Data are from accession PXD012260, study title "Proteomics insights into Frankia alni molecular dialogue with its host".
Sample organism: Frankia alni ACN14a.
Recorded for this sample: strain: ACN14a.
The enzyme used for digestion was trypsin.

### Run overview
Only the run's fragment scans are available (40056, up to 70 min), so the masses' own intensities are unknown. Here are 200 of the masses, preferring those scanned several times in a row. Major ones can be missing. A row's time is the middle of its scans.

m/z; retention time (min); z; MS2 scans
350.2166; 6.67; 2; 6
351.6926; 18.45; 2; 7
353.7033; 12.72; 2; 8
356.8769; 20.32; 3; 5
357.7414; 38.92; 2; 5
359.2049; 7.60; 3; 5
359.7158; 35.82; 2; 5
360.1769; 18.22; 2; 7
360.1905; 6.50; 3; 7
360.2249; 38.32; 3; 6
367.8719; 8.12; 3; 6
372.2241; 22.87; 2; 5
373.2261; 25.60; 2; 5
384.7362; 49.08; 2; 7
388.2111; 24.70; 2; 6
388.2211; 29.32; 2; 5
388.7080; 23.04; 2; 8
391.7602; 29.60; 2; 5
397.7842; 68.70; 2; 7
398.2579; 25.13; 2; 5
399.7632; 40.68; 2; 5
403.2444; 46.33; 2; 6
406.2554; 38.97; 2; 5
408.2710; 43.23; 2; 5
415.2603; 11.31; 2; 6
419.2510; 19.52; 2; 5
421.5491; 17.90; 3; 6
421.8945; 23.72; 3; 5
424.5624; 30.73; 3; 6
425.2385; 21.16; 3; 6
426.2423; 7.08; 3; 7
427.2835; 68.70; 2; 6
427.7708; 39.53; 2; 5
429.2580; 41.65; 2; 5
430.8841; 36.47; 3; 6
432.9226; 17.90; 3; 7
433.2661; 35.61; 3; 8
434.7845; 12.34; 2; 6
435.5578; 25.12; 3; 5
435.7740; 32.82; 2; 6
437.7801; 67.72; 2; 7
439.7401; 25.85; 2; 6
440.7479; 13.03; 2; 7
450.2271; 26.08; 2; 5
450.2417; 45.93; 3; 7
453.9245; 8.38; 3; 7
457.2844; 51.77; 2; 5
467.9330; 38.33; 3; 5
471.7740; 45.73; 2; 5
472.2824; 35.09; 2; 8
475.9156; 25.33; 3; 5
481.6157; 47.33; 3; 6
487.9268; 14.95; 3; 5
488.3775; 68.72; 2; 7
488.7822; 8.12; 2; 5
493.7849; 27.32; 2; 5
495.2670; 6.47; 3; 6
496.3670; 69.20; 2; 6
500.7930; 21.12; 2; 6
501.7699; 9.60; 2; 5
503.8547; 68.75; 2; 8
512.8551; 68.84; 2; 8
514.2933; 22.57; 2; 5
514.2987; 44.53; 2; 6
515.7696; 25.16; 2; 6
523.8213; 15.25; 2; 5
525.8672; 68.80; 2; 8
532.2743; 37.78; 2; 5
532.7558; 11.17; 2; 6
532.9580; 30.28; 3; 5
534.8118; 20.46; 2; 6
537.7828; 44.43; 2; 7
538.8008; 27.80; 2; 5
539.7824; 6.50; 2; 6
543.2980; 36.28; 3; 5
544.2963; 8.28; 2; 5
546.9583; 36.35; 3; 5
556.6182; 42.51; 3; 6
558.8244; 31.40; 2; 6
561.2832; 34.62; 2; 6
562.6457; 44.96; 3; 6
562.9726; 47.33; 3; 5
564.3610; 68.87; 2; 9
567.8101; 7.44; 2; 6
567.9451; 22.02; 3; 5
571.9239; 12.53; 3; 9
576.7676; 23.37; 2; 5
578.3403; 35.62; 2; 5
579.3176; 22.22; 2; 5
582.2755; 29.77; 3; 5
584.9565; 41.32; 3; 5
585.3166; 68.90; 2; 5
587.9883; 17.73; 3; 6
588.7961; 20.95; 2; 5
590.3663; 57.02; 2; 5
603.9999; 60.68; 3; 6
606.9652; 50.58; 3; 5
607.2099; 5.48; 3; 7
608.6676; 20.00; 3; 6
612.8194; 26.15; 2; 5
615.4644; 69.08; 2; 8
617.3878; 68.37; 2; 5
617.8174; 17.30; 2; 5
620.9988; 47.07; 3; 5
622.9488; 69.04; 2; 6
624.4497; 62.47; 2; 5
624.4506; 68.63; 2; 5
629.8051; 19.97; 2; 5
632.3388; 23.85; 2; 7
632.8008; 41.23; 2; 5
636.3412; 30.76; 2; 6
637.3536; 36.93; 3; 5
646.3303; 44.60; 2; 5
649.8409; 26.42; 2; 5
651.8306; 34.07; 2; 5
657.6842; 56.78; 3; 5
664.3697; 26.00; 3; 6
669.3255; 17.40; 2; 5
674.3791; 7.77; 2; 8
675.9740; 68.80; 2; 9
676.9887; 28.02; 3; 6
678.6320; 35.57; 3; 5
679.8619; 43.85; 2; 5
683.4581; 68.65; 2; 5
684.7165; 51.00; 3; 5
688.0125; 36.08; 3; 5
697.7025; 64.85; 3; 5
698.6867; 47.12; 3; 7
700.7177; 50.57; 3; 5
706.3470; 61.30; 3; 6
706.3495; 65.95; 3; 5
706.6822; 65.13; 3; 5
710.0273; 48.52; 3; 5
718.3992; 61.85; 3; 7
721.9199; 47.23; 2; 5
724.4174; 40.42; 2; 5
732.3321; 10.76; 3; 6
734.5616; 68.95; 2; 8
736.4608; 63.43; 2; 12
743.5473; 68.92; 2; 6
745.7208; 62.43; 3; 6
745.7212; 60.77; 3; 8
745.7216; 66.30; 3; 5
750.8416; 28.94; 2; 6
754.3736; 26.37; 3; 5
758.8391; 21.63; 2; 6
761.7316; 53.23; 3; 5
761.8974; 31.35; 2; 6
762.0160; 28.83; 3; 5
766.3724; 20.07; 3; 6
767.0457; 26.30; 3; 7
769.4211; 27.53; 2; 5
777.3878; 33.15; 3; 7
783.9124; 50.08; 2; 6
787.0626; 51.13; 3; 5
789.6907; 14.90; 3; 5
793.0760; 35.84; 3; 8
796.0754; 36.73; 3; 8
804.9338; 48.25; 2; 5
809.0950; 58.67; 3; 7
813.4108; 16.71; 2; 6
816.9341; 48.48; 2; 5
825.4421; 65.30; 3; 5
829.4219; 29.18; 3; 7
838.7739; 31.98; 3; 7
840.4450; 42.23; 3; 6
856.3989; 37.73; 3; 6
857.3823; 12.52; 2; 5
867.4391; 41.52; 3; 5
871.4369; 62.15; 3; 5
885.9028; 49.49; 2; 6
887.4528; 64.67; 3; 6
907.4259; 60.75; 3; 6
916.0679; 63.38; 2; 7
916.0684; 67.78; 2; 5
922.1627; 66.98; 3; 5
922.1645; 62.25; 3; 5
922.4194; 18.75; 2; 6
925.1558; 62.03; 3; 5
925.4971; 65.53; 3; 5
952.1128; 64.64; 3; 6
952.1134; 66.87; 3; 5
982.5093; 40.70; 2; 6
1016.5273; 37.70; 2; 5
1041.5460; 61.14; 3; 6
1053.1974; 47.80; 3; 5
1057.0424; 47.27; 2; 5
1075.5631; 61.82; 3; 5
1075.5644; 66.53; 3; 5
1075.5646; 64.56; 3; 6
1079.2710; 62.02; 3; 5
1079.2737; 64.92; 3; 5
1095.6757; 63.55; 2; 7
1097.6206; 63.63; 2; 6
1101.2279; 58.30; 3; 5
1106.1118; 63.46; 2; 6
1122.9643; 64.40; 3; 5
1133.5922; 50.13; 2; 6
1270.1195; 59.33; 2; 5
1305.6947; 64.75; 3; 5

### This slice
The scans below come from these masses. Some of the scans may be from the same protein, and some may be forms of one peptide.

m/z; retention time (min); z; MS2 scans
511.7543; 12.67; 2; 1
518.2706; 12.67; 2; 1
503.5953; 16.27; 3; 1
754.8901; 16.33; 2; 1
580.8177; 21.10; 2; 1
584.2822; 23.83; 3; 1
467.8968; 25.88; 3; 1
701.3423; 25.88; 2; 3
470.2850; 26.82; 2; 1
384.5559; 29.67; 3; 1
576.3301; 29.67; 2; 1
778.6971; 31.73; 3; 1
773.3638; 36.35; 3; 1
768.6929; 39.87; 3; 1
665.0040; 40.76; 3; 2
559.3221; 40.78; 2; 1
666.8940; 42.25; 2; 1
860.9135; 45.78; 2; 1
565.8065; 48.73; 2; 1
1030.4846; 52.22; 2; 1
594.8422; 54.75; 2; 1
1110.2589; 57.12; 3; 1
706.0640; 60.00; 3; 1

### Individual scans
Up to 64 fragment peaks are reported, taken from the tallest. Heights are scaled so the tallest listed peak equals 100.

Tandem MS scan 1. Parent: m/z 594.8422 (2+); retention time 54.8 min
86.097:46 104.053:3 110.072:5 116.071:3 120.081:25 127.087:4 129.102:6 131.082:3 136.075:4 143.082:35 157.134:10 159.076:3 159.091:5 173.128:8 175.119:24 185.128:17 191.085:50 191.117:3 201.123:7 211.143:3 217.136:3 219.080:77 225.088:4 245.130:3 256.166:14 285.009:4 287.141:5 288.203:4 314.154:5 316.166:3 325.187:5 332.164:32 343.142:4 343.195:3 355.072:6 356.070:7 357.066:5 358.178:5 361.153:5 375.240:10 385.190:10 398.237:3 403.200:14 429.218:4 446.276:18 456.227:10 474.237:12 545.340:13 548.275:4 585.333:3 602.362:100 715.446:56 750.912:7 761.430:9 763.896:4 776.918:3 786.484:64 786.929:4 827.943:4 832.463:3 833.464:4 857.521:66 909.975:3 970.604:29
Peptide call: SMLAALGVASLR
Assignment confidence: 0.99
Source protein: Glycine dehydrogenase (decarboxylating) (gcvP, Q0RBX3)
Assignments:
ion	m/z
y(1)	175.119
y(2)	288.203
y(4)	446.276
y(5)	545.340
y(6)	602.362
y(7)	715.446
y(8)	786.484
y(9)	857.521
y(10)	970.604
b(2)	219.080
b(3)	332.164
b(4)	403.200
b(5)	474.237
y(6)-NH3	585.333
b(3)-H2O	314.154
b(4)-H2O	385.190
b(5)-H2O	456.227
a(2)	191.085
AS-CO internal	131.082
AA internal	143.082
LA-CO internal	157.134
AS internal	159.076
SL-CO internal	173.128
LA internal	185.128
SL internal	201.123
ML-CO internal	217.136
ML internal	245.130
LAA internal	256.166
MLA internal	316.166
Imm-L/I	86.097
Imm-M	104.053

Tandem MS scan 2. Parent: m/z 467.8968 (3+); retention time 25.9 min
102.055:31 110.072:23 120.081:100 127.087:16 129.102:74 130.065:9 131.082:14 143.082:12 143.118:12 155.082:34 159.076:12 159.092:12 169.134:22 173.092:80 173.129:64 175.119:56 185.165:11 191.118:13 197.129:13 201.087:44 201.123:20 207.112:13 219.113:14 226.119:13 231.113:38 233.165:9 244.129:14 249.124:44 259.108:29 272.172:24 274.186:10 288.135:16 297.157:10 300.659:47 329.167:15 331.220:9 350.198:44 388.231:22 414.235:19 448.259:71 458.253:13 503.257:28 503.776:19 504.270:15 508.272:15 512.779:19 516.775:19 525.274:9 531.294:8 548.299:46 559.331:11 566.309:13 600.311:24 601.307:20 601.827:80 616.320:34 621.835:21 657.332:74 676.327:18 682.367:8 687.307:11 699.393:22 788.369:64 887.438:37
Peptide call: AEADKVGDGTWPR
Assignment confidence: 0.99
Source protein: Glycine dehydrogenase (decarboxylating) (gcvP, Q0RBX3)
Assignments:
ion	m/z
y(1)	175.119
y(2)	272.172
y(3)	458.253
y(5)	616.320
y(7)	788.369
y(8)	887.438
y(9)²⁺	508.272
y(11)²⁺	601.307
b(2)	201.087
b(5)-H2O²⁺	249.124
a(2)	173.092
a(3)	244.129
ADKV internal	414.235
Imm-E	102.055
Imm-W	159.092
Apparently also in the isolation window: EFGPDNVR (2+), giving y(2) 274.186, y(3) 388.231, y(4) 503.257, y(5) 600.311, y(6) 657.332

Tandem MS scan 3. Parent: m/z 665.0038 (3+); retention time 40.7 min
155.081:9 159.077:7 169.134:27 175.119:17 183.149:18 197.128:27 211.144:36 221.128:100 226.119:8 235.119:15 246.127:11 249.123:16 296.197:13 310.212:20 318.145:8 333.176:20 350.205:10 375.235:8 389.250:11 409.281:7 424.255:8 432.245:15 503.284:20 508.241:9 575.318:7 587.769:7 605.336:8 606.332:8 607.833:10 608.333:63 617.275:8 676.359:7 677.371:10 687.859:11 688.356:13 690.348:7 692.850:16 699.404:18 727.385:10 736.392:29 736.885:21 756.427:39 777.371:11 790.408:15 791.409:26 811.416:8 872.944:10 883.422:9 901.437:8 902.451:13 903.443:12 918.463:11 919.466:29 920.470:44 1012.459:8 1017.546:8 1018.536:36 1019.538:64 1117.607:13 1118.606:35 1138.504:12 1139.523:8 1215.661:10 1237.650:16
Peptide call: TFC(cam)IPHGGGGPGVGPVAVGEK
Assignment confidence: 0.99
Source protein: Glycine dehydrogenase (decarboxylating) (gcvP, Q0RBX3)
Assignments:
ion	m/z
y(3)	333.176
y(4)	432.245
y(5)	503.284
y(7)	699.404
y(7)²⁺	350.205
y(8)	756.427
y(15)	1237.650
y(16)²⁺	687.859
y(17)²⁺	736.392
y(19)²⁺	872.944
b(2)	249.123
b(12)	1138.504
y(17)-H2O²⁺	727.385
a(2)	221.128
PVAVG internal	424.255
y(16)²⁺ 13C	688.356
Apparently also in the isolation window: LPVVQNATDLTR (2+), giving y(1) 175.119, b(2) 211.144, b(3) 310.212, y(3) 389.250, b(4) 409.281, y(6) 676.359, y(7) 790.408, y(8) 918.463

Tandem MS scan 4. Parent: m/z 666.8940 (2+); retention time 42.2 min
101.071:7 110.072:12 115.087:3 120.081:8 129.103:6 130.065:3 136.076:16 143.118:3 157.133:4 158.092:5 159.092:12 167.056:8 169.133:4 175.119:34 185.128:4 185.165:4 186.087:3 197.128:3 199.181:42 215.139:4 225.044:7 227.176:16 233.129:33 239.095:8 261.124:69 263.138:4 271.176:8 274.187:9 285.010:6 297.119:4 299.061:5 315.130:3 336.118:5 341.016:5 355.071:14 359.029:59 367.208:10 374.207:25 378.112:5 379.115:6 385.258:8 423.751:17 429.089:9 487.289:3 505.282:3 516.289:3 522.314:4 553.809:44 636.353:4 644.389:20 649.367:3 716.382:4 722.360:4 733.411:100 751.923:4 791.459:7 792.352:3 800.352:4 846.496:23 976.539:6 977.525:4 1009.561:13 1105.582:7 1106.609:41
Peptide call: LLPYLPNHPLR
Assignment confidence: 0.99
Source protein: Glycine dehydrogenase (decarboxylating) (gcvP, Q0RBX3)
Assignments:
ion	m/z
y(1)	175.119
y(3)	385.258
y(4)	522.314
y(5)	636.353
y(6)	733.411
y(6)²⁺	367.208
y(7)	846.496
y(7)²⁺	423.751
y(8)	1009.561
y(8)²⁺	505.282
y(9)	1106.609
y(9)²⁺	553.809
b(2)	227.176
b(4)	487.289
y(1)-NH3	158.092
y(2)-NH3	271.176
y(6)-NH3	716.382
a(2)	199.181
PY-CO internal	233.129
PY internal	261.124
LPY internal	374.207
PYLPNH internal	722.360
Imm-H	110.072
Imm-Y	136.076

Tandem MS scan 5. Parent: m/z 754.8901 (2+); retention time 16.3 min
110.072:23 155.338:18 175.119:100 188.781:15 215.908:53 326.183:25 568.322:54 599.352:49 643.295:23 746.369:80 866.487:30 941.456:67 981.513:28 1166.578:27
Peptide call: AYHRDNALPGAPAR
Assignment confidence: 0.90
Source protein: Glycine dehydrogenase (decarboxylating) (gcvP, Q0RBX3)
Assignments:
ion	m/z
y(1)	175.119
y(6)	568.322
y(9)	866.487
y(10)	981.513
b(5)	643.295
b(8)	941.456
b(11)	1166.578
y(3)-NH3	326.183
prec-NH3²⁺	746.369
Imm-H	110.072

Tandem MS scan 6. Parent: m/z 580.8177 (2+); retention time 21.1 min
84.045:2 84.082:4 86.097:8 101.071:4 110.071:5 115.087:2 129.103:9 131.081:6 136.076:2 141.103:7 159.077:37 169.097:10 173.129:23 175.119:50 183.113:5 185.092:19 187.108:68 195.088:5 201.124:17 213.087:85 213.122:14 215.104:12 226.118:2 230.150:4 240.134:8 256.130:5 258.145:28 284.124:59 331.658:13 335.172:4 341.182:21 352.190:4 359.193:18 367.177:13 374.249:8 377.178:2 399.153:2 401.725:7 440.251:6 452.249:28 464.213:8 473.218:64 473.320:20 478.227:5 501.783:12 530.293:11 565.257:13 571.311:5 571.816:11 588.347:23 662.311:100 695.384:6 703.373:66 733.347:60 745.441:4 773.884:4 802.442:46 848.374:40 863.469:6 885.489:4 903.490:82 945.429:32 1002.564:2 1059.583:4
Peptide call: TGVTVDDVAKR
Assignment confidence: 0.99
Source protein: Glycine dehydrogenase (decarboxylating) (gcvP, Q0RBX3)
Assignments:
ion	m/z
y(1)	175.119
y(3)	374.249
y(4)	473.320
y(5)	588.347
y(6)	703.373
y(6)²⁺	352.190
y(7)	802.442
y(7)²⁺	401.725
y(8)	903.490
y(8)²⁺	452.249
y(9)	1002.564
y(9)²⁺	501.783
y(10)	1059.583
y(10)²⁺	530.293
b(2)	159.077
b(3)	258.145
b(4)	359.193
b(3)-H2O	240.134
b(4)-H2O	341.182
b(5)-H2O	440.251
a(2)	131.081
a(3)	230.150
prec-H2O²⁺	571.816
VT-CO internal	173.129
VT-H2O internal	183.113
VT internal	201.124
Imm-K-NH3	84.082
Apparently also in the isolation window: DVPDAPSTSDR (2+), giving b(2) 215.104, y(3) 377.178, y(4) 478.227, y(5) 565.257, y(6) 662.311, y(7) 733.347, y(8) 848.374, y(9) 945.429

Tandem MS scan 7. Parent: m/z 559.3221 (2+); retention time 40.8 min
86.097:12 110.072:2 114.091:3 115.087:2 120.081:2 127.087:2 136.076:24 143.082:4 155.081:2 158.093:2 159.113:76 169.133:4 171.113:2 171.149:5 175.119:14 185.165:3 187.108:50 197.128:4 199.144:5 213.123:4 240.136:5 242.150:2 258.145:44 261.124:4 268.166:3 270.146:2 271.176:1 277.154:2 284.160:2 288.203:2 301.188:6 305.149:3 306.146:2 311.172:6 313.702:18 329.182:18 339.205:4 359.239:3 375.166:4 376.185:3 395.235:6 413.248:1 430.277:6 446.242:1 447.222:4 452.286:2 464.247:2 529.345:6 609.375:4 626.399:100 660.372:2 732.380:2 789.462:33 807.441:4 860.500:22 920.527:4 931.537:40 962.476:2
Peptide call: SVAAYPVAALR
Assignment confidence: 0.99
Source protein: Glycine dehydrogenase (decarboxylating) (gcvP, Q0RBX3)
Assignments:
ion	m/z
y(1)	175.119
y(2)	288.203
y(3)	359.239
y(4)	430.277
y(5)	529.345
y(6)	626.399
y(6)²⁺	313.702
y(7)	789.462
y(7)²⁺	395.235
y(8)	860.500
y(9)	931.537
b(2)	187.108
b(3)	258.145
b(4)	329.182
y(1)-NH3	158.093
y(2)-NH3	271.176
y(4)-NH3	413.248
y(6)-NH3	609.375
b(3)-H2O	240.136
b(4)-H2O	311.172
a(2)	159.113
a(4)	301.188
AA-CO internal	115.087
AA internal	143.082
PV-CO internal	169.133
VA internal	171.113
PV internal	197.128
VAA internal	242.150
YP internal	261.124
PVA internal	268.166
AAY internal	306.146
PVAA internal	339.205
PVAAL internal	452.286
Imm-L/I	86.097
Imm-Y	136.076

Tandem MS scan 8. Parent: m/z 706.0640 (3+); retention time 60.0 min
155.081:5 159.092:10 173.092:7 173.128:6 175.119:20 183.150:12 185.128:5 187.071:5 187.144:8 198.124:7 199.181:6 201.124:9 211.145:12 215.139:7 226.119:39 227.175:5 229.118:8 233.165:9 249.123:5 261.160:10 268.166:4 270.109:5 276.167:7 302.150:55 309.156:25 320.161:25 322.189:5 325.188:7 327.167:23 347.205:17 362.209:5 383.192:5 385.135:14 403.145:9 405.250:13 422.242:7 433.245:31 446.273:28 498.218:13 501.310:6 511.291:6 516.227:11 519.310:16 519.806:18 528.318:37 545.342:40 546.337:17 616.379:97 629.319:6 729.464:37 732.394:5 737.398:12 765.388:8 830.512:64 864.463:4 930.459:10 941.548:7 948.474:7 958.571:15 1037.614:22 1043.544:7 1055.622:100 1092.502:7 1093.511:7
Peptide call: ATFLIDADTLPQTIAVVATR
Assignment confidence: 0.90
Source protein: Glycine dehydrogenase (decarboxylating) (gcvP, Q0RBX3)
Assignments:
ion	m/z
y(1)	175.119
y(2)	276.167
y(3)	347.205
y(4)	446.273
y(5)	545.342
y(6)	616.379
y(7)	729.464
y(8)	830.512
y(9)	958.571
y(10)	1055.622
y(10)²⁺	528.318
b(2)	173.092
b(3)	320.161
b(4)	433.245
b(7)	732.394
b(9)	948.474
y(9)-NH3	941.548
y(10)-H2O	1037.614
y(10)-H2O²⁺	519.310
y(10)-NH3²⁺	519.806
b(2)-H2O	155.081
b(3)-H2O	302.150
b(9)-H2O	930.459
b(10)-H2O	1043.544
a(4)	405.250
LP-CO internal	183.150
IA internal	185.128
DA internal	187.071
TL-CO internal	187.144
PQ-CO internal	198.124
LI-CO internal	199.181
ID-CO internal	201.124
LP internal	211.145
TL internal	215.139
PQ internal	226.119
LI internal	227.175
ID internal	229.118
FL-CO internal	233.165
TF internal	249.123
FL internal	261.160
PQT-H2O internal	309.156
PQT internal	327.167
TFL internal	362.209
DADT internal	403.145
PQTIA internal	511.291

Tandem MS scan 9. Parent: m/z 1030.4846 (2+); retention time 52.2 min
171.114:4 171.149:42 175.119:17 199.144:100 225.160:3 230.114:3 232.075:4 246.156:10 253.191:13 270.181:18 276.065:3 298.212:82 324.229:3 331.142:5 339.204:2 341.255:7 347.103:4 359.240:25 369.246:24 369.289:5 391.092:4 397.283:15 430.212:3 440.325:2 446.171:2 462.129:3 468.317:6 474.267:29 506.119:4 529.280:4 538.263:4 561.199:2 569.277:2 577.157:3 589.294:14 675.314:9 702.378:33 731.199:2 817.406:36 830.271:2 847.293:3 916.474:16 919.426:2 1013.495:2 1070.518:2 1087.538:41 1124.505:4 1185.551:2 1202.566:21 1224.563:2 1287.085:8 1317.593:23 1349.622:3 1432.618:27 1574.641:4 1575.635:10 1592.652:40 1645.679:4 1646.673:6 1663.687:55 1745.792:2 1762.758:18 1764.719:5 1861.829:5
Peptide call: VVVVAC(cam)DDDGNVDLDDLAR
Assignment confidence: 0.99
Source protein: Glycine dehydrogenase (decarboxylating) (gcvP, Q0RBX3)
Assignments:
ion	m/z
y(1)	175.119
y(2)	246.156
y(3)	359.240
y(4)	474.267
y(5)	589.294
y(6)	702.378
y(7)	817.406
y(8)	916.474
y(10)	1087.538
y(11)	1202.566
y(12)	1317.593
y(13)	1432.618
y(14)	1592.652
y(15)	1663.687
y(16)	1762.758
y(17)	1861.829
b(2)	199.144
b(3)	298.212
b(4)	397.283
b(5)	468.317
y(9)-NH3	1013.495
y(10)-NH3	1070.518
y(14)-H2O	1574.641
y(14)-NH3	1575.635
y(15)-H2O	1645.679
y(15)-NH3	1646.673
a(2)	171.149
a(4)	369.289
a(5)	440.325
VA internal	171.114
AC(cam) internal	232.075
VVA internal	270.181
C(cam)D internal	276.065
VAC(cam) internal	331.142
AC(cam)D internal	347.103
C(cam)DD internal	391.092
VVAC(cam) internal	430.212
VAC(cam)D internal	446.171
AC(cam)DD internal	462.129
C(cam)DDD internal	506.119

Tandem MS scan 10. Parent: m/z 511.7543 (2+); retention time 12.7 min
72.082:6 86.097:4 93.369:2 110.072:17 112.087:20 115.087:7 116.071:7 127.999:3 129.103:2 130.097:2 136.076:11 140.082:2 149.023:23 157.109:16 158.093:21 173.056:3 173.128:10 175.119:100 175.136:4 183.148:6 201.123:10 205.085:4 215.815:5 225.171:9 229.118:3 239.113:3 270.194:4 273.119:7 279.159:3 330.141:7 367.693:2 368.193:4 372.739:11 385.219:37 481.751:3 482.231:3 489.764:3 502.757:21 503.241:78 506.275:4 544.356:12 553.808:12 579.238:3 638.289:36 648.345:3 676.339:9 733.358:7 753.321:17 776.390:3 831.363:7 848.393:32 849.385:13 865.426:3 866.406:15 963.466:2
Peptide call: RIDGAYGDR
Assignment confidence: 0.99
Source protein: Glycine dehydrogenase (decarboxylating) (gcvP, Q0RBX3)
Assignments:
ion	m/z
y(1)	175.119
y(6)	638.289
y(7)	753.321
y(8)	866.406
b(2)	270.194
b(3)	385.219
b(6)	676.339
b(7)	733.358
b(8)	848.393
y(1)-H2O	157.109
y(1)-NH3	158.093
y(2)-NH3	273.119
y(3)-NH3	330.141
y(8)-NH3	849.385
b(3)-NH3	368.193
b(8)-NH3	831.363
a(6)	648.345
prec-H2O²⁺	502.757
prec-NH3²⁺	503.241
DG internal	173.056
ID-CO internal	201.123
ID internal	229.118
Imm-L/I	86.097
Imm-R-NH3	112.087
Imm-Y	136.076

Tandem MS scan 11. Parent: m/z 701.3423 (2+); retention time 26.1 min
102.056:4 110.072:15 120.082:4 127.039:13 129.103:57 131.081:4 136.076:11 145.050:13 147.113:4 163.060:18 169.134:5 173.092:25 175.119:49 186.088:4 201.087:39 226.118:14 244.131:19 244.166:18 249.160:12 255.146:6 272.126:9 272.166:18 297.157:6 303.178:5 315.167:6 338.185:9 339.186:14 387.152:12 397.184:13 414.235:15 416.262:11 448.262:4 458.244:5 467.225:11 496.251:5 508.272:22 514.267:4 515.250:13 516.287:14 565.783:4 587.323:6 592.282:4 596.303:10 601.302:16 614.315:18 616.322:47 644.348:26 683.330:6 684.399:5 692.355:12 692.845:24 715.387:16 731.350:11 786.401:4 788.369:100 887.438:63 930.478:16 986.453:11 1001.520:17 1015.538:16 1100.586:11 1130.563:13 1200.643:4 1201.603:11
Same neutral mass as scan 2, at another charge and at about the same time. The peaks in common include that scan's b(2), y(1), y(3), y(5), y(7), y(8), y(9)²⁺ and y(11)²⁺.
Peptide call: AEADKVGDGTWPR
Assignment confidence: 0.99
Source protein: Glycine dehydrogenase (decarboxylating) (gcvP, Q0RBX3)
Assignments:
ion	m/z
y(1)	175.119
y(3)	458.244
y(5)	616.322
y(6)	731.350
y(7)	788.369
y(8)	887.438
y(9)	1015.538
y(9)²⁺	508.272
y(10)	1130.563
y(10)²⁺	565.783
y(11)	1201.603
y(11)²⁺	601.302
b(2)	201.087
b(3)	272.126
b(4)	387.152
b(5)	515.250
b(6)	614.315
y(2)-NH3	255.146
b(6)-H2O	596.303
a(2)	173.092
a(3)	244.131
ADK internal	315.167
ADKV internal	414.235
Imm-E	102.056

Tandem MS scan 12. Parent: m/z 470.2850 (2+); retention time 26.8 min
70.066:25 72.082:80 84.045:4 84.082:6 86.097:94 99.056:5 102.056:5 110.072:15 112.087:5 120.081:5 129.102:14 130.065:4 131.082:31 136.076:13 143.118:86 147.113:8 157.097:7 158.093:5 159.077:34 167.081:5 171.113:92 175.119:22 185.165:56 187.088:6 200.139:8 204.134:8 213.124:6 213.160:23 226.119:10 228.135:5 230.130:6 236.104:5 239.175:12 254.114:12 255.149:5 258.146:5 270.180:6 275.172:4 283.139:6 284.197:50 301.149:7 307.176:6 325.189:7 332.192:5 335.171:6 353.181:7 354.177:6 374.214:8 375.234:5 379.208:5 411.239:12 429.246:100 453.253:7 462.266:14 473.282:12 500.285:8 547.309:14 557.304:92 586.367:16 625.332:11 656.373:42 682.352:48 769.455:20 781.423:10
Peptide call: AVLVGAPGAGK
Assignment confidence: 0.99
Source protein: Shikimate kinase (aroK, Q0RF71)
Assignments:
ion	m/z
y(1)	147.113
y(2)	204.134
y(3)	275.172
y(4)	332.192
y(5)	429.246
y(6)	500.285
y(7)	557.304
y(8)	656.373
y(9)	769.455
b(2)	171.113
b(3)	284.197
y(1)-H2O	129.102
y(3)-NH3	258.146
a(2)	143.118
VG internal	157.097
VL-CO internal	185.165
VL internal	213.160
GAP internal	226.119
VGA internal	228.135
LVG internal	270.180
GAPG internal	283.139
VGAP internal	325.189
Imm-P	70.066
Imm-V	72.082
Imm-K-NH3	84.082
Imm-L/I	86.097

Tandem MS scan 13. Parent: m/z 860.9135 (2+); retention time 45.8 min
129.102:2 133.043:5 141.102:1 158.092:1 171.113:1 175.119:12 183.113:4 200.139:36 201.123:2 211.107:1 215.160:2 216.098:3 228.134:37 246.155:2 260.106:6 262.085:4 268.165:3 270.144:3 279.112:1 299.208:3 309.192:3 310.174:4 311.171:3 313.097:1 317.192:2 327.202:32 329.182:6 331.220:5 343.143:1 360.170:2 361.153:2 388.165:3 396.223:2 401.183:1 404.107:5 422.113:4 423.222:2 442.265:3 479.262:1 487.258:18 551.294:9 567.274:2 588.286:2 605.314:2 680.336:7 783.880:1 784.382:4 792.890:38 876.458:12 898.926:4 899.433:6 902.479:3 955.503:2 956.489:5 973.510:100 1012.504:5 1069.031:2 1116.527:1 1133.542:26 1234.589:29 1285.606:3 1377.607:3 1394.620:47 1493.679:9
Peptide call: NLVC(cam)TC(cam)PPVESFAAR
Assignment confidence: 0.99
Source protein: Glycine dehydrogenase (decarboxylating) (gcvP, Q0RBX3)
Assignments:
ion	m/z
y(1)	175.119
y(2)	246.155
y(3)	317.192
y(5)	551.294
y(6)	680.336
y(8)	876.458
y(9)	973.510
y(9)²⁺	487.258
y(10)	1133.542
y(10)²⁺	567.274
y(11)	1234.589
y(12)	1394.620
y(13)	1493.679
b(2)	228.134
b(3)	327.202
b(5)	588.286
y(1)-NH3	158.092
y(9)-H2O	955.503
y(9)-NH3	956.489
b(2)-NH3	211.107
b(3)-H2O	309.192
b(3)-NH3	310.174
a(2)	200.139
a(3)	299.208
VC(cam) internal	260.106
C(cam)T internal	262.085
VC(cam)T-H2O internal	343.143
VC(cam)T internal	361.153
C(cam)TC(cam)-H2O internal	404.107
C(cam)TC(cam) internal	422.113
PPVE internal	423.222
Imm-C(cam)	133.043

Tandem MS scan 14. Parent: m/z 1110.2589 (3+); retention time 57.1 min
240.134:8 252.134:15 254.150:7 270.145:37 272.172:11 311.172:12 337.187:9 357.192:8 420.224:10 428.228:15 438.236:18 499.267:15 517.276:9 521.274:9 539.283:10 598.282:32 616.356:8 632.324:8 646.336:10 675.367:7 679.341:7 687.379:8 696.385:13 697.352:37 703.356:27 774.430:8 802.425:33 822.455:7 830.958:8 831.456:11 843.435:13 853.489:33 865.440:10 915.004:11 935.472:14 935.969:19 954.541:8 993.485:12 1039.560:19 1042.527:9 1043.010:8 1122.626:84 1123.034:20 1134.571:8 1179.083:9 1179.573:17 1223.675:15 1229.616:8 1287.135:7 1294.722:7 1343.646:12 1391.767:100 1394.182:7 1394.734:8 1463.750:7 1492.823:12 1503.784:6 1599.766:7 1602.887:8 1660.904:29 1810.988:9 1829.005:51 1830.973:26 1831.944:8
Peptide call: AVWAAFGVPAAASAEVPAPATPATPATPAAASALPR picked at isotope +2
Assignment confidence: 0.90
Source protein: Glycine dehydrogenase (decarboxylating) (gcvP, Q0RBX3)
Assignments:
ion	m/z
y(2)	272.172
y(9)	853.489
y(10)	954.541
y(12)	1122.626
y(13)	1223.675
y(14)	1294.722
y(15)	1391.767
y(15)²⁺	696.385
y(16)	1492.823
y(18)	1660.904
y(18)²⁺	830.958
y(20)	1829.005
y(20)²⁺	915.004
b(3)	357.192
b(4)	428.228
b(5)	499.267
b(6)	646.336
b(7)	703.356
b(8)	802.425
y(15)-H2O²⁺	687.379
y(20)-H2O	1810.988
a(7)	675.367
a(8)	774.430
PAA internal	240.134
PAT-H2O internal	252.134
GVP internal	254.150
PAT internal	270.145
PAAA internal	311.172
PAPA internal	337.187
PAPAT internal	438.236
PATPAT internal	539.283
y(18)²⁺ 13C	831.456

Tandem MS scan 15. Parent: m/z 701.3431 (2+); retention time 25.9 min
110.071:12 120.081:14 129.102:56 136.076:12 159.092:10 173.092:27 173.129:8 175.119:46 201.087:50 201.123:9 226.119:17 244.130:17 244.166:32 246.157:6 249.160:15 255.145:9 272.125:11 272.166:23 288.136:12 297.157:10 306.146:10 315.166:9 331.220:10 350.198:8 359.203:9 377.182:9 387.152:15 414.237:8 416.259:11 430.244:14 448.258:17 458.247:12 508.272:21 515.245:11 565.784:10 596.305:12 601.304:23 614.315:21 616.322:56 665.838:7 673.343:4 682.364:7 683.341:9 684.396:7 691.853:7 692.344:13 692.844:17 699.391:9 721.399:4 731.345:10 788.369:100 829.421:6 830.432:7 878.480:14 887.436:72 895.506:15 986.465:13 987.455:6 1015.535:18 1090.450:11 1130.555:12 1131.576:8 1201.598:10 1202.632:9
Same precursor as scan 11 and at about the same time. Shared peaks include scan 11's y(7), y(8), y(9), y(9)²⁺, y(10), y(10)²⁺, y(11) and y(11)²⁺.
Peptide call: AEADKVGDGTWPR
Assignment confidence: 0.99
Source protein: Glycine dehydrogenase (decarboxylating) (gcvP, Q0RBX3)
Assignments:
ion	m/z
y(1)	175.119
y(3)	458.247
y(5)	616.322
y(6)	731.345
y(7)	788.369
y(8)	887.436
y(9)	1015.535
y(9)²⁺	508.272
y(10)	1130.555
y(10)²⁺	565.784
y(11)	1201.598
y(11)²⁺	601.304
b(2)	201.087
b(3)	272.125
b(4)	387.152
b(5)	515.245
b(6)	614.315
y(2)-NH3	255.145
b(6)-H2O	596.305
a(2)	173.092
a(3)	244.130
prec-H2O²⁺	692.344
TW internal	288.136
ADK internal	315.166
ADKV internal	414.237
Imm-W	159.092
prec-H2O²⁺ 13C	692.844
Apparently also in the isolation window: ASFAEPVPAAERR (2+), giving b(3) 306.146, y(2) 331.220, b(4) 377.182, y(6) 699.391, y(8) 895.506

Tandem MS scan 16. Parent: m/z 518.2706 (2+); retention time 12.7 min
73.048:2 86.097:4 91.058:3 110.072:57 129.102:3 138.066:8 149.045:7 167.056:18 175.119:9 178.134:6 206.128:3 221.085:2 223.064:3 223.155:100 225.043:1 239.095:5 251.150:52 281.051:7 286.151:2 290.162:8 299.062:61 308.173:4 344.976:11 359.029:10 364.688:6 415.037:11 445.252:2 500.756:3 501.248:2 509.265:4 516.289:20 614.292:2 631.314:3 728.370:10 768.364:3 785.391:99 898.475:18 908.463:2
Peptide call: HIGPDAAAQR
Assignment confidence: 0.99
Source protein: Glycine dehydrogenase (decarboxylating) (gcvP, Q0RBX3)
Assignments:
ion	m/z
y(1)	175.119
y(4)	445.252
y(5)	516.289
y(6)	631.314
y(7)	728.370
y(7)²⁺	364.688
y(8)	785.391
y(9)	898.475
b(2)	251.150
b(3)	308.173
y(2)-NH3	286.151
y(6)-NH3	614.292
y(8)-NH3	768.364
b(3)-H2O	290.162
a(2)	223.155
prec-H2O²⁺	509.265
Imm-L/I	86.097
Imm-H	110.072

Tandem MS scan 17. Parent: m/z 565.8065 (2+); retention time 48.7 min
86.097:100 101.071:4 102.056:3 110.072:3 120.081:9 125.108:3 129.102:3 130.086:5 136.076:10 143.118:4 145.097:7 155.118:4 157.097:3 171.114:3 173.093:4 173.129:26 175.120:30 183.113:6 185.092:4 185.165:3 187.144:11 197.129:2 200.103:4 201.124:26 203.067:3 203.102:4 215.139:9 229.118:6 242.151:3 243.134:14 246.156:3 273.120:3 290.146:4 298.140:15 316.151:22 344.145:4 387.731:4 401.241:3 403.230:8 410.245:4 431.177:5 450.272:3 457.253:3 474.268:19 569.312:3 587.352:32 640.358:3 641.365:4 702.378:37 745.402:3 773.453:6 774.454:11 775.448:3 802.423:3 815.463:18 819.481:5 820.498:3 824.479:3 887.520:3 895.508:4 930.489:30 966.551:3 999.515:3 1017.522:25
Peptide call: LSDLDLALDR
Assignment confidence: 0.99
Source protein: Glycine dehydrogenase (decarboxylating) (gcvP, Q0RBX3)
Assignments:
ion	m/z
y(1)	175.120
y(2)	290.146
y(3)	403.230
y(4)	474.268
y(5)	587.352
y(6)	702.378
y(7)	815.463
y(8)	930.489
y(9)	1017.522
b(2)	201.124
b(3)	316.151
y(2)-NH3	273.120
y(9)-H2O	999.515
b(2)-H2O	183.113
b(3)-H2O	298.140
a(2)	173.129
SD internal	203.067
DL internal	229.118
DLD internal	344.145
SDLD internal	431.177
Imm-L/I	86.097
Apparently also in the isolation window: TTTTVNLAAALASHGIR (3+), giving b(2) 203.102, y(5) 569.312, y(8) 824.479, y(9) 895.508, y(10) 966.551

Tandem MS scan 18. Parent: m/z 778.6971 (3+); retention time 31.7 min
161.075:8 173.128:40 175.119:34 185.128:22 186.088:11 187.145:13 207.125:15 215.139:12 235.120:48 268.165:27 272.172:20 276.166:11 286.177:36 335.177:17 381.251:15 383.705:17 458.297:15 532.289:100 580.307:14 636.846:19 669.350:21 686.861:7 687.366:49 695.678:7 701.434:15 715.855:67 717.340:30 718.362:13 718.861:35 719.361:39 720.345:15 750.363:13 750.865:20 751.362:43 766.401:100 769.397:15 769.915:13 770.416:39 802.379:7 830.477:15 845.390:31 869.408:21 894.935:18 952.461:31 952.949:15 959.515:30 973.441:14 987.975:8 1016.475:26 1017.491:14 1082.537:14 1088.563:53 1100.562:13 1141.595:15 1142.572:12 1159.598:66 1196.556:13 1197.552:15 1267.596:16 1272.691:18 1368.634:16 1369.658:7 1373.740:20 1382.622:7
Peptide call: NAPHTAQM(ox)VTADEWPHPYPR
Assignment confidence: 0.99
Source protein: Glycine dehydrogenase (decarboxylating) (gcvP, Q0RBX3)
Assignments:
ion	m/z
y(1)	175.119
y(2)	272.172
y(4)	532.289
y(5)	669.350
y(5)²⁺	335.177
y(6)	766.401
y(6)²⁺	383.705
y(9)	1196.556
y(10)	1267.596
y(11)	1368.634
b(2)	186.088
b(7)	720.345
b(13)	1382.622
y(9) 13C	1197.552
Apparently also in the isolation window: ALTLAEEESRPTLK (2+), giving b(2) 185.128, b(3) 286.177, y(4) 458.297, y(6) 701.434, y(7) 830.477, y(8) 959.515, y(9) 1088.563, b(10) 1100.562, y(10) 1159.598, y(11) 1272.691

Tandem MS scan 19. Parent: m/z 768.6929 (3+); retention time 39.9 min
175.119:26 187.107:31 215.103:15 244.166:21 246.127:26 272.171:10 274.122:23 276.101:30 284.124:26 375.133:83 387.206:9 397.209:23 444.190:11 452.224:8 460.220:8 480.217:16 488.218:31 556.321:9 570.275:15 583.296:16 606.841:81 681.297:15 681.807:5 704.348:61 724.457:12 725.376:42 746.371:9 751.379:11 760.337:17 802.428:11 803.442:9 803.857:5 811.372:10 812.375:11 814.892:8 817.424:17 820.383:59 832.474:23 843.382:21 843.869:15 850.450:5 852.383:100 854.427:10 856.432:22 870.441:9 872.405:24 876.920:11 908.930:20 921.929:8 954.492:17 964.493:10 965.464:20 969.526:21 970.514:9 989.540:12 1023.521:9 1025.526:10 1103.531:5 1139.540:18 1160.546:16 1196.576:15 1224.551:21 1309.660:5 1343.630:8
Peptide call: DVC(cam)LIPSSAHGTNAASAAM(ox)AGMR
Assignment confidence: 0.65
Close rivals: DVC(cam)LIPSSAHGTNAASAAMAGM(ox)R (0.25)
Positional isomers that this scan does not fully resolve.
Source protein: Glycine dehydrogenase (decarboxylating) (gcvP, Q0RBX3)
Assignments, taking the likeliest candidate:
ion	m/z
y(1)	175.119
y(13)	1224.551
y(14)²⁺	681.297
y(16)²⁺	760.337
y(17)²⁺	803.857
y(18)²⁺	852.383
y(19)²⁺	908.930
y(20)²⁺	965.464
b(2)	215.103
b(3)	375.133
b(4)	488.218
b(8)	872.405
y(12)-CH4SO	1103.531
y(13)-CH4SO	1160.546
y(18)-CH4SO²⁺	820.383
y(18)-H2O²⁺	843.382
y(18)-NH3²⁺	843.869
y(19)-CH4SO²⁺	876.920
b(5)-H2O	583.296
a(2)	187.107
a(4)	460.220
M(ox)AG internal	276.101
C(cam)LI internal	387.206
PSSAH internal	480.217

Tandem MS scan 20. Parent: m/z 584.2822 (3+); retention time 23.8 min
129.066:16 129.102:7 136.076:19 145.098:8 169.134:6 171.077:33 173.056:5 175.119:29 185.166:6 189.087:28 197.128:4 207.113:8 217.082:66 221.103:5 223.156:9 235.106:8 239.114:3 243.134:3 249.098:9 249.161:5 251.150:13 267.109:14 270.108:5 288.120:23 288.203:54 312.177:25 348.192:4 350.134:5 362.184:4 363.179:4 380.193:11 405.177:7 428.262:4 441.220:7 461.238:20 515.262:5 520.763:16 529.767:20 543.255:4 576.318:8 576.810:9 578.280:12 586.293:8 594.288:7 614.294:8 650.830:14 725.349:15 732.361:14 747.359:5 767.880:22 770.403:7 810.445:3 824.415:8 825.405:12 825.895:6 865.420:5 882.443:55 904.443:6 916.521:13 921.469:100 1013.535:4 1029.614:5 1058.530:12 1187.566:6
Peptide call: TDAYLEHPVFHEHR
Assignment confidence: 0.99
Source protein: Glycine dehydrogenase (decarboxylating) (gcvP, Q0RBX3)
Assignments:
ion	m/z
y(1)	175.119
y(2)	312.177
y(3)	441.220
y(4)	578.280
y(5)	725.349
y(5)²⁺	363.179
y(6)	824.415
y(7)	921.469
y(7)²⁺	461.238
y(8)	1058.530
y(8)²⁺	529.767
y(9)	1187.566
y(9)²⁺	594.288
y(10)²⁺	650.830
y(11)²⁺	732.361
y(12)²⁺	767.880
b(2)	217.082
b(3)	288.120
y(7)-NH3	904.443
y(8)-H2O²⁺	520.763
b(3)-H2O	270.108
a(2)	189.087
PV-CO internal	169.134
PV internal	197.128
AY-CO internal	207.113
AY internal	235.106
EH-CO internal	239.114
LE internal	243.134
EH-H2O internal	249.098
EH internal	267.109
AYL internal	348.192
DAY internal	350.134
LEH-H2O internal	362.184
LEH internal	380.193
YLEH internal	543.255
PVFHEH internal	747.359
Imm-Y	136.076

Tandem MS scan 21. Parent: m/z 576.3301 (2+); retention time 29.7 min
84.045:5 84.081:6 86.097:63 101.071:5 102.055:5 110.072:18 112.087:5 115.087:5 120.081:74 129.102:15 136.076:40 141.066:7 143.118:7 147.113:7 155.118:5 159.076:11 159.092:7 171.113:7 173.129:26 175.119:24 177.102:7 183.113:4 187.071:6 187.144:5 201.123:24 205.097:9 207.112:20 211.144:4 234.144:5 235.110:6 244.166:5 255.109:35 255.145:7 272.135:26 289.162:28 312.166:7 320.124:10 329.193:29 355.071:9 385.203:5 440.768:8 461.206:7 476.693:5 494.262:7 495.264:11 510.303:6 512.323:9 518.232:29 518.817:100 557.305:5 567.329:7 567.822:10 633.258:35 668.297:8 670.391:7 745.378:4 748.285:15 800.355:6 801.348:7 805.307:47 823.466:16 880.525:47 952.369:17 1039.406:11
Peptide call: DRPLLVEGPR
Assignment confidence: 0.99
Source protein: Shikimate kinase (aroK, Q0RF71)
Assignments:
ion	m/z
y(1)	175.119
y(3)	329.193
y(5)	557.305
y(6)	670.391
y(8)	880.525
y(8)²⁺	440.768
y(9)²⁺	518.817
b(2)	272.135
b(7)	823.466
y(2)-NH3	255.145
y(3)-NH3	312.166
y(9)-NH3²⁺	510.303
b(2)-NH3	255.109
prec-H2O²⁺	567.329
prec-NH3²⁺	567.822
Imm-E-H2O	84.045
Imm-L/I	86.097
Imm-E	102.055
Imm-R-NH3	112.087

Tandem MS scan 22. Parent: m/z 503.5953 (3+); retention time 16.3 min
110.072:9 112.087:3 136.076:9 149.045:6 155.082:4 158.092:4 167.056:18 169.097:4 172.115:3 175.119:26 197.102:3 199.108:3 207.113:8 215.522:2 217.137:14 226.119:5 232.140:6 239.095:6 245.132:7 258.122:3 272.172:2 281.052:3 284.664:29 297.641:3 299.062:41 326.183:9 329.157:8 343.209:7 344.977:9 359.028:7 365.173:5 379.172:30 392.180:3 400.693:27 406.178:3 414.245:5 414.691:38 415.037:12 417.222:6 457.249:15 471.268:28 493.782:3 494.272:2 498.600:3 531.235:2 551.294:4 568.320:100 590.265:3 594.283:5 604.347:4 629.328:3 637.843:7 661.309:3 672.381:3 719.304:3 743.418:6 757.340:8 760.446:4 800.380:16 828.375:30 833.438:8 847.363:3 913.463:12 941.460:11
Same neutral mass as scan 5, at another charge and at about the same time. Shared peaks include scan 5's b(8), y(1) and y(6).
Peptide call: AYHRDNALPGAPAR
Assignment confidence: 0.99
Source protein: Glycine dehydrogenase (decarboxylating) (gcvP, Q0RBX3)
Assignments:
ion	m/z
y(1)	175.119
y(3)	343.209
y(4)	414.245
y(5)	471.268
y(6)	568.320
y(6)²⁺	284.664
y(12)²⁺	637.843
b(6)	757.340
b(6)²⁺	379.172
b(7)	828.375
b(7)²⁺	414.691
b(8)	941.460
y(1)-NH3	158.092
y(3)-NH3	326.183
y(6)-NH3	551.294
y(12)-NH3²⁺	629.328
b(7)-NH3²⁺	406.178
a(2)	207.113
a(7)	800.380
a(8)	913.463
PG internal	155.082
AP internal	169.097
PGA internal	226.119
Imm-H	110.072
Imm-R-NH3	112.087
Imm-Y	136.076

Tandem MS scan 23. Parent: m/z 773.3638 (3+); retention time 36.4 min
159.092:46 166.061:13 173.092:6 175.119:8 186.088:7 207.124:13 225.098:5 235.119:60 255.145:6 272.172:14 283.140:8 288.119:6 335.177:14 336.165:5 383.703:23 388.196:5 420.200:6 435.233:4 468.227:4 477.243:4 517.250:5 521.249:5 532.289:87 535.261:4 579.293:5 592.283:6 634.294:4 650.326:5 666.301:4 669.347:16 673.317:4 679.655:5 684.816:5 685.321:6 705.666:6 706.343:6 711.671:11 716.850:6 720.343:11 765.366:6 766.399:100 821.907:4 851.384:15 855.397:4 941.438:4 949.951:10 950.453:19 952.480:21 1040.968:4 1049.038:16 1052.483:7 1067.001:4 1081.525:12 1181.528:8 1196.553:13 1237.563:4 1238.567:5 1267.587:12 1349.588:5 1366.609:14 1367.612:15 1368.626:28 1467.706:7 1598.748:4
Against scan 18, this peptide measures about 16.00 Da lighter. The peaks in common include that scan's y(4), y(5), y(5)²⁺, y(6), y(6)²⁺, y(9), y(10) and y(11). Shifted by that mass: that scan's b(13) to 1366.609.
Peptide call: NAPHTAQMVTADEWPHPYPR
Assignment confidence: 0.99
Source protein: Glycine dehydrogenase (decarboxylating) (gcvP, Q0RBX3)
Assignments:
ion	m/z
y(1)	175.119
y(2)	272.172
y(3)	435.233
y(4)	532.289
y(5)	669.347
y(5)²⁺	335.177
y(6)	766.399
y(6)²⁺	383.703
y(7)	952.480
y(8)	1081.525
y(9)	1196.553
y(10)	1267.587
y(10)²⁺	634.294
y(11)	1368.626
y(11)²⁺	684.816
y(12)	1467.706
y(13)	1598.748
y(16)²⁺	949.951
y(18)²⁺	1067.001
y(18)³⁺	711.671
b(2)	186.088
b(3)	283.140
b(4)	420.200
b(5)	521.249
b(6)	592.283
b(7)	720.343
b(8)	851.384
b(9)	950.453
b(12)	1237.563
b(13)	1366.609
y(7)-NH3²⁺	468.227
y(14)-NH3²⁺	855.397
y(16)-NH3²⁺	941.438
b(10)-H2O²⁺	517.250
b(13)-NH3	1349.588
a(3)	255.145
TA internal	173.092
PH-CO internal	207.124
PH internal	235.119
TAD internal	288.119
PHT internal	336.165
PHTAQ internal	535.261
PHTAQM internal	666.301
Imm-W	159.092
y(11)²⁺ 13C	685.321
b(12) 13C	1238.567
b(13) 13C	1367.612

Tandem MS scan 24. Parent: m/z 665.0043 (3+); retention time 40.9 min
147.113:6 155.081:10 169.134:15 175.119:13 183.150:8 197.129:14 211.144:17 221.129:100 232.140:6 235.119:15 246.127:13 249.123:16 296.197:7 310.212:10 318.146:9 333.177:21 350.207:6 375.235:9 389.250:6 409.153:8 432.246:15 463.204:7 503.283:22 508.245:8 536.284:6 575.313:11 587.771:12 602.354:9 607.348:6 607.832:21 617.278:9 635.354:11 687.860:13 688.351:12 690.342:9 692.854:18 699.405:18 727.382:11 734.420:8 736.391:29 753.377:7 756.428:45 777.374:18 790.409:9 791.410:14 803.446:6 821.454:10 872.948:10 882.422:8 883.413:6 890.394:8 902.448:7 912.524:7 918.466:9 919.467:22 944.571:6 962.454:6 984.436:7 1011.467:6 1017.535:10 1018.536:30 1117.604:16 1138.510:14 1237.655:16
Same precursor as scan 3 and at about the same time. Recurring here: that scan's y(5), y(7), y(7)²⁺, y(8), y(15), y(16)²⁺, y(17)²⁺ and y(19)²⁺.
Peptide call: TFC(cam)IPHGGGGPGVGPVAVGEK
Assignment confidence: 0.99
Source protein: Glycine dehydrogenase (decarboxylating) (gcvP, Q0RBX3)
Assignments:
ion	m/z
y(1)	147.113
y(3)	333.177
y(4)	432.246
y(5)	503.283
y(6)	602.354
y(7)	699.405
y(7)²⁺	350.207
y(8)	756.428
y(10)	912.524
y(15)	1237.655
y(16)²⁺	687.860
y(17)²⁺	736.391
y(19)²⁺	872.948
b(2)	249.123
b(3)	409.153
b(10)	984.436
b(12)	1138.510
y(17)-H2O²⁺	727.382
a(2)	221.129
GP internal	155.081
PV-CO internal	169.134
PV internal	197.129
PH internal	235.119
PHGGGG internal	463.204
Apparently also in the isolation window: LPVVQNATDLTR (2+), giving y(1) 175.119, b(2) 211.144, b(3) 310.212, y(3) 389.250, y(7) 790.409, y(8) 918.466, y(9) 1017.535

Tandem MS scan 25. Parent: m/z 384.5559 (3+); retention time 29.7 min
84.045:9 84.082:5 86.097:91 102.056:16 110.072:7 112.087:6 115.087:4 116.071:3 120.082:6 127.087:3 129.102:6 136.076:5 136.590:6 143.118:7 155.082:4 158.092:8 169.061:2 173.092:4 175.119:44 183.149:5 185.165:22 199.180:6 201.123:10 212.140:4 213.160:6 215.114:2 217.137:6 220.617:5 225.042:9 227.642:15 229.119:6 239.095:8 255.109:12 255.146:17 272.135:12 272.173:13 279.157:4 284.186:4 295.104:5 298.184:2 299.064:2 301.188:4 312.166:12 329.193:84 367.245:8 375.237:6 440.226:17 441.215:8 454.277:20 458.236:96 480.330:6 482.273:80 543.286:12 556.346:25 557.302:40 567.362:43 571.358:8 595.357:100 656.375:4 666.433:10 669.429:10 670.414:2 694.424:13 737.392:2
The same neutral mass as scan 21, at another charge and at about the same time. The peaks in common include that scan's b(2), y(1), y(3) and y(5).
Peptide call: DRPLLVEGPR
Assignment confidence: 0.99
Source protein: Shikimate kinase (aroK, Q0RF71)
Assignments:
ion	m/z
y(1)	175.119
y(2)	272.173
y(2)²⁺	136.590
y(3)	329.193
y(4)	458.236
y(5)	557.302
y(5)²⁺	279.157
b(2)	272.135
b(4)	482.273
b(5)	595.357
b(5)²⁺	298.184
b(6)	694.424
y(1)-NH3	158.092
y(2)-NH3	255.146
y(3)-NH3	312.166
y(4)-H2O	440.226
y(4)-H2O²⁺	220.617
b(2)-NH3	255.109
a(4)	454.277
a(5)	567.362
a(6)	666.433
GP-CO internal	127.087
GP internal	155.082
LV-CO internal	185.165
VE-CO internal	201.123
LV internal	213.160
VE internal	229.119
RPL internal	367.245
RPLL internal	480.330
Imm-E-H2O	84.045
Imm-L/I	86.097
Imm-E	102.056
Imm-R-NH3	112.087

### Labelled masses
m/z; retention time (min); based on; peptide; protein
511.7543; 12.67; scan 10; RIDGAYGDR; gcvP
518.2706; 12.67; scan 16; HIGPDAAAQR; gcvP
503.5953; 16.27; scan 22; AYHRDNALPGAPAR; gcvP
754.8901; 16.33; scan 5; AYHRDNALPGAPAR; gcvP
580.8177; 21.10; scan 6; TGVTVDDVAKR; gcvP
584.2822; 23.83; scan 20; TDAYLEHPVFHEHR; gcvP
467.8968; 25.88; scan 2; AEADKVGDGTWPR; gcvP
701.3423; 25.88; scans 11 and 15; AEADKVGDGTWPR; gcvP
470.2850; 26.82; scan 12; AVLVGAPGAGK; aroK
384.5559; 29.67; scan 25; DRPLLVEGPR; aroK
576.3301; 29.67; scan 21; DRPLLVEGPR; aroK
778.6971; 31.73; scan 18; NAPHTAQM(ox)VTADEWPHPYPR; gcvP
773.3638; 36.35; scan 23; NAPHTAQMVTADEWPHPYPR; gcvP
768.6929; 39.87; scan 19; DVC(cam)LIPSSAHGTNAASAAM(ox)AGMR (site uncertain); gcvP
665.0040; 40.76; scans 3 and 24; TFC(cam)IPHGGGGPGVGPVAVGEK; gcvP
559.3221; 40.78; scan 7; SVAAYPVAALR; gcvP
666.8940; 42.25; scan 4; LLPYLPNHPLR; gcvP
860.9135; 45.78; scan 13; NLVC(cam)TC(cam)PPVESFAAR; gcvP
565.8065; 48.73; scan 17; LSDLDLALDR; gcvP
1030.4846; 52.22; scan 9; VVVVAC(cam)DDDGNVDLDDLAR; gcvP
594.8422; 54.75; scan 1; SMLAALGVASLR; gcvP
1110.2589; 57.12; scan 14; AVWAAFGVPAAASAEVPAPATPATPATPAAASALPR picked at isotope +2; gcvP
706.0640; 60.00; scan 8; ATFLIDADTLPQTIAVVATR; gcvP

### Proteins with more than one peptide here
- Scans 1, 2, 3, 4, 5, 6, 7, 8, 9, 10, 11, 13, 14, 15, 16, 17, 18, 19, 20, 22, 23 and 24: 17 peptides of Glycine dehydrogenase (decarboxylating) (gcvP, Q0RBX3). These scans cover residues 71-92, 222-241, 502-537, 542-555, 567-576, 657-712, 784-815, 901-911, 955-967, 974-1004 and 1014-1037 of its 1048 residues.
- Scans 12, 21 and 25: 2 peptides of Shikimate kinase (aroK, Q0RF71). These scans cover residues 15-25 and 126-135 of its 192 residues.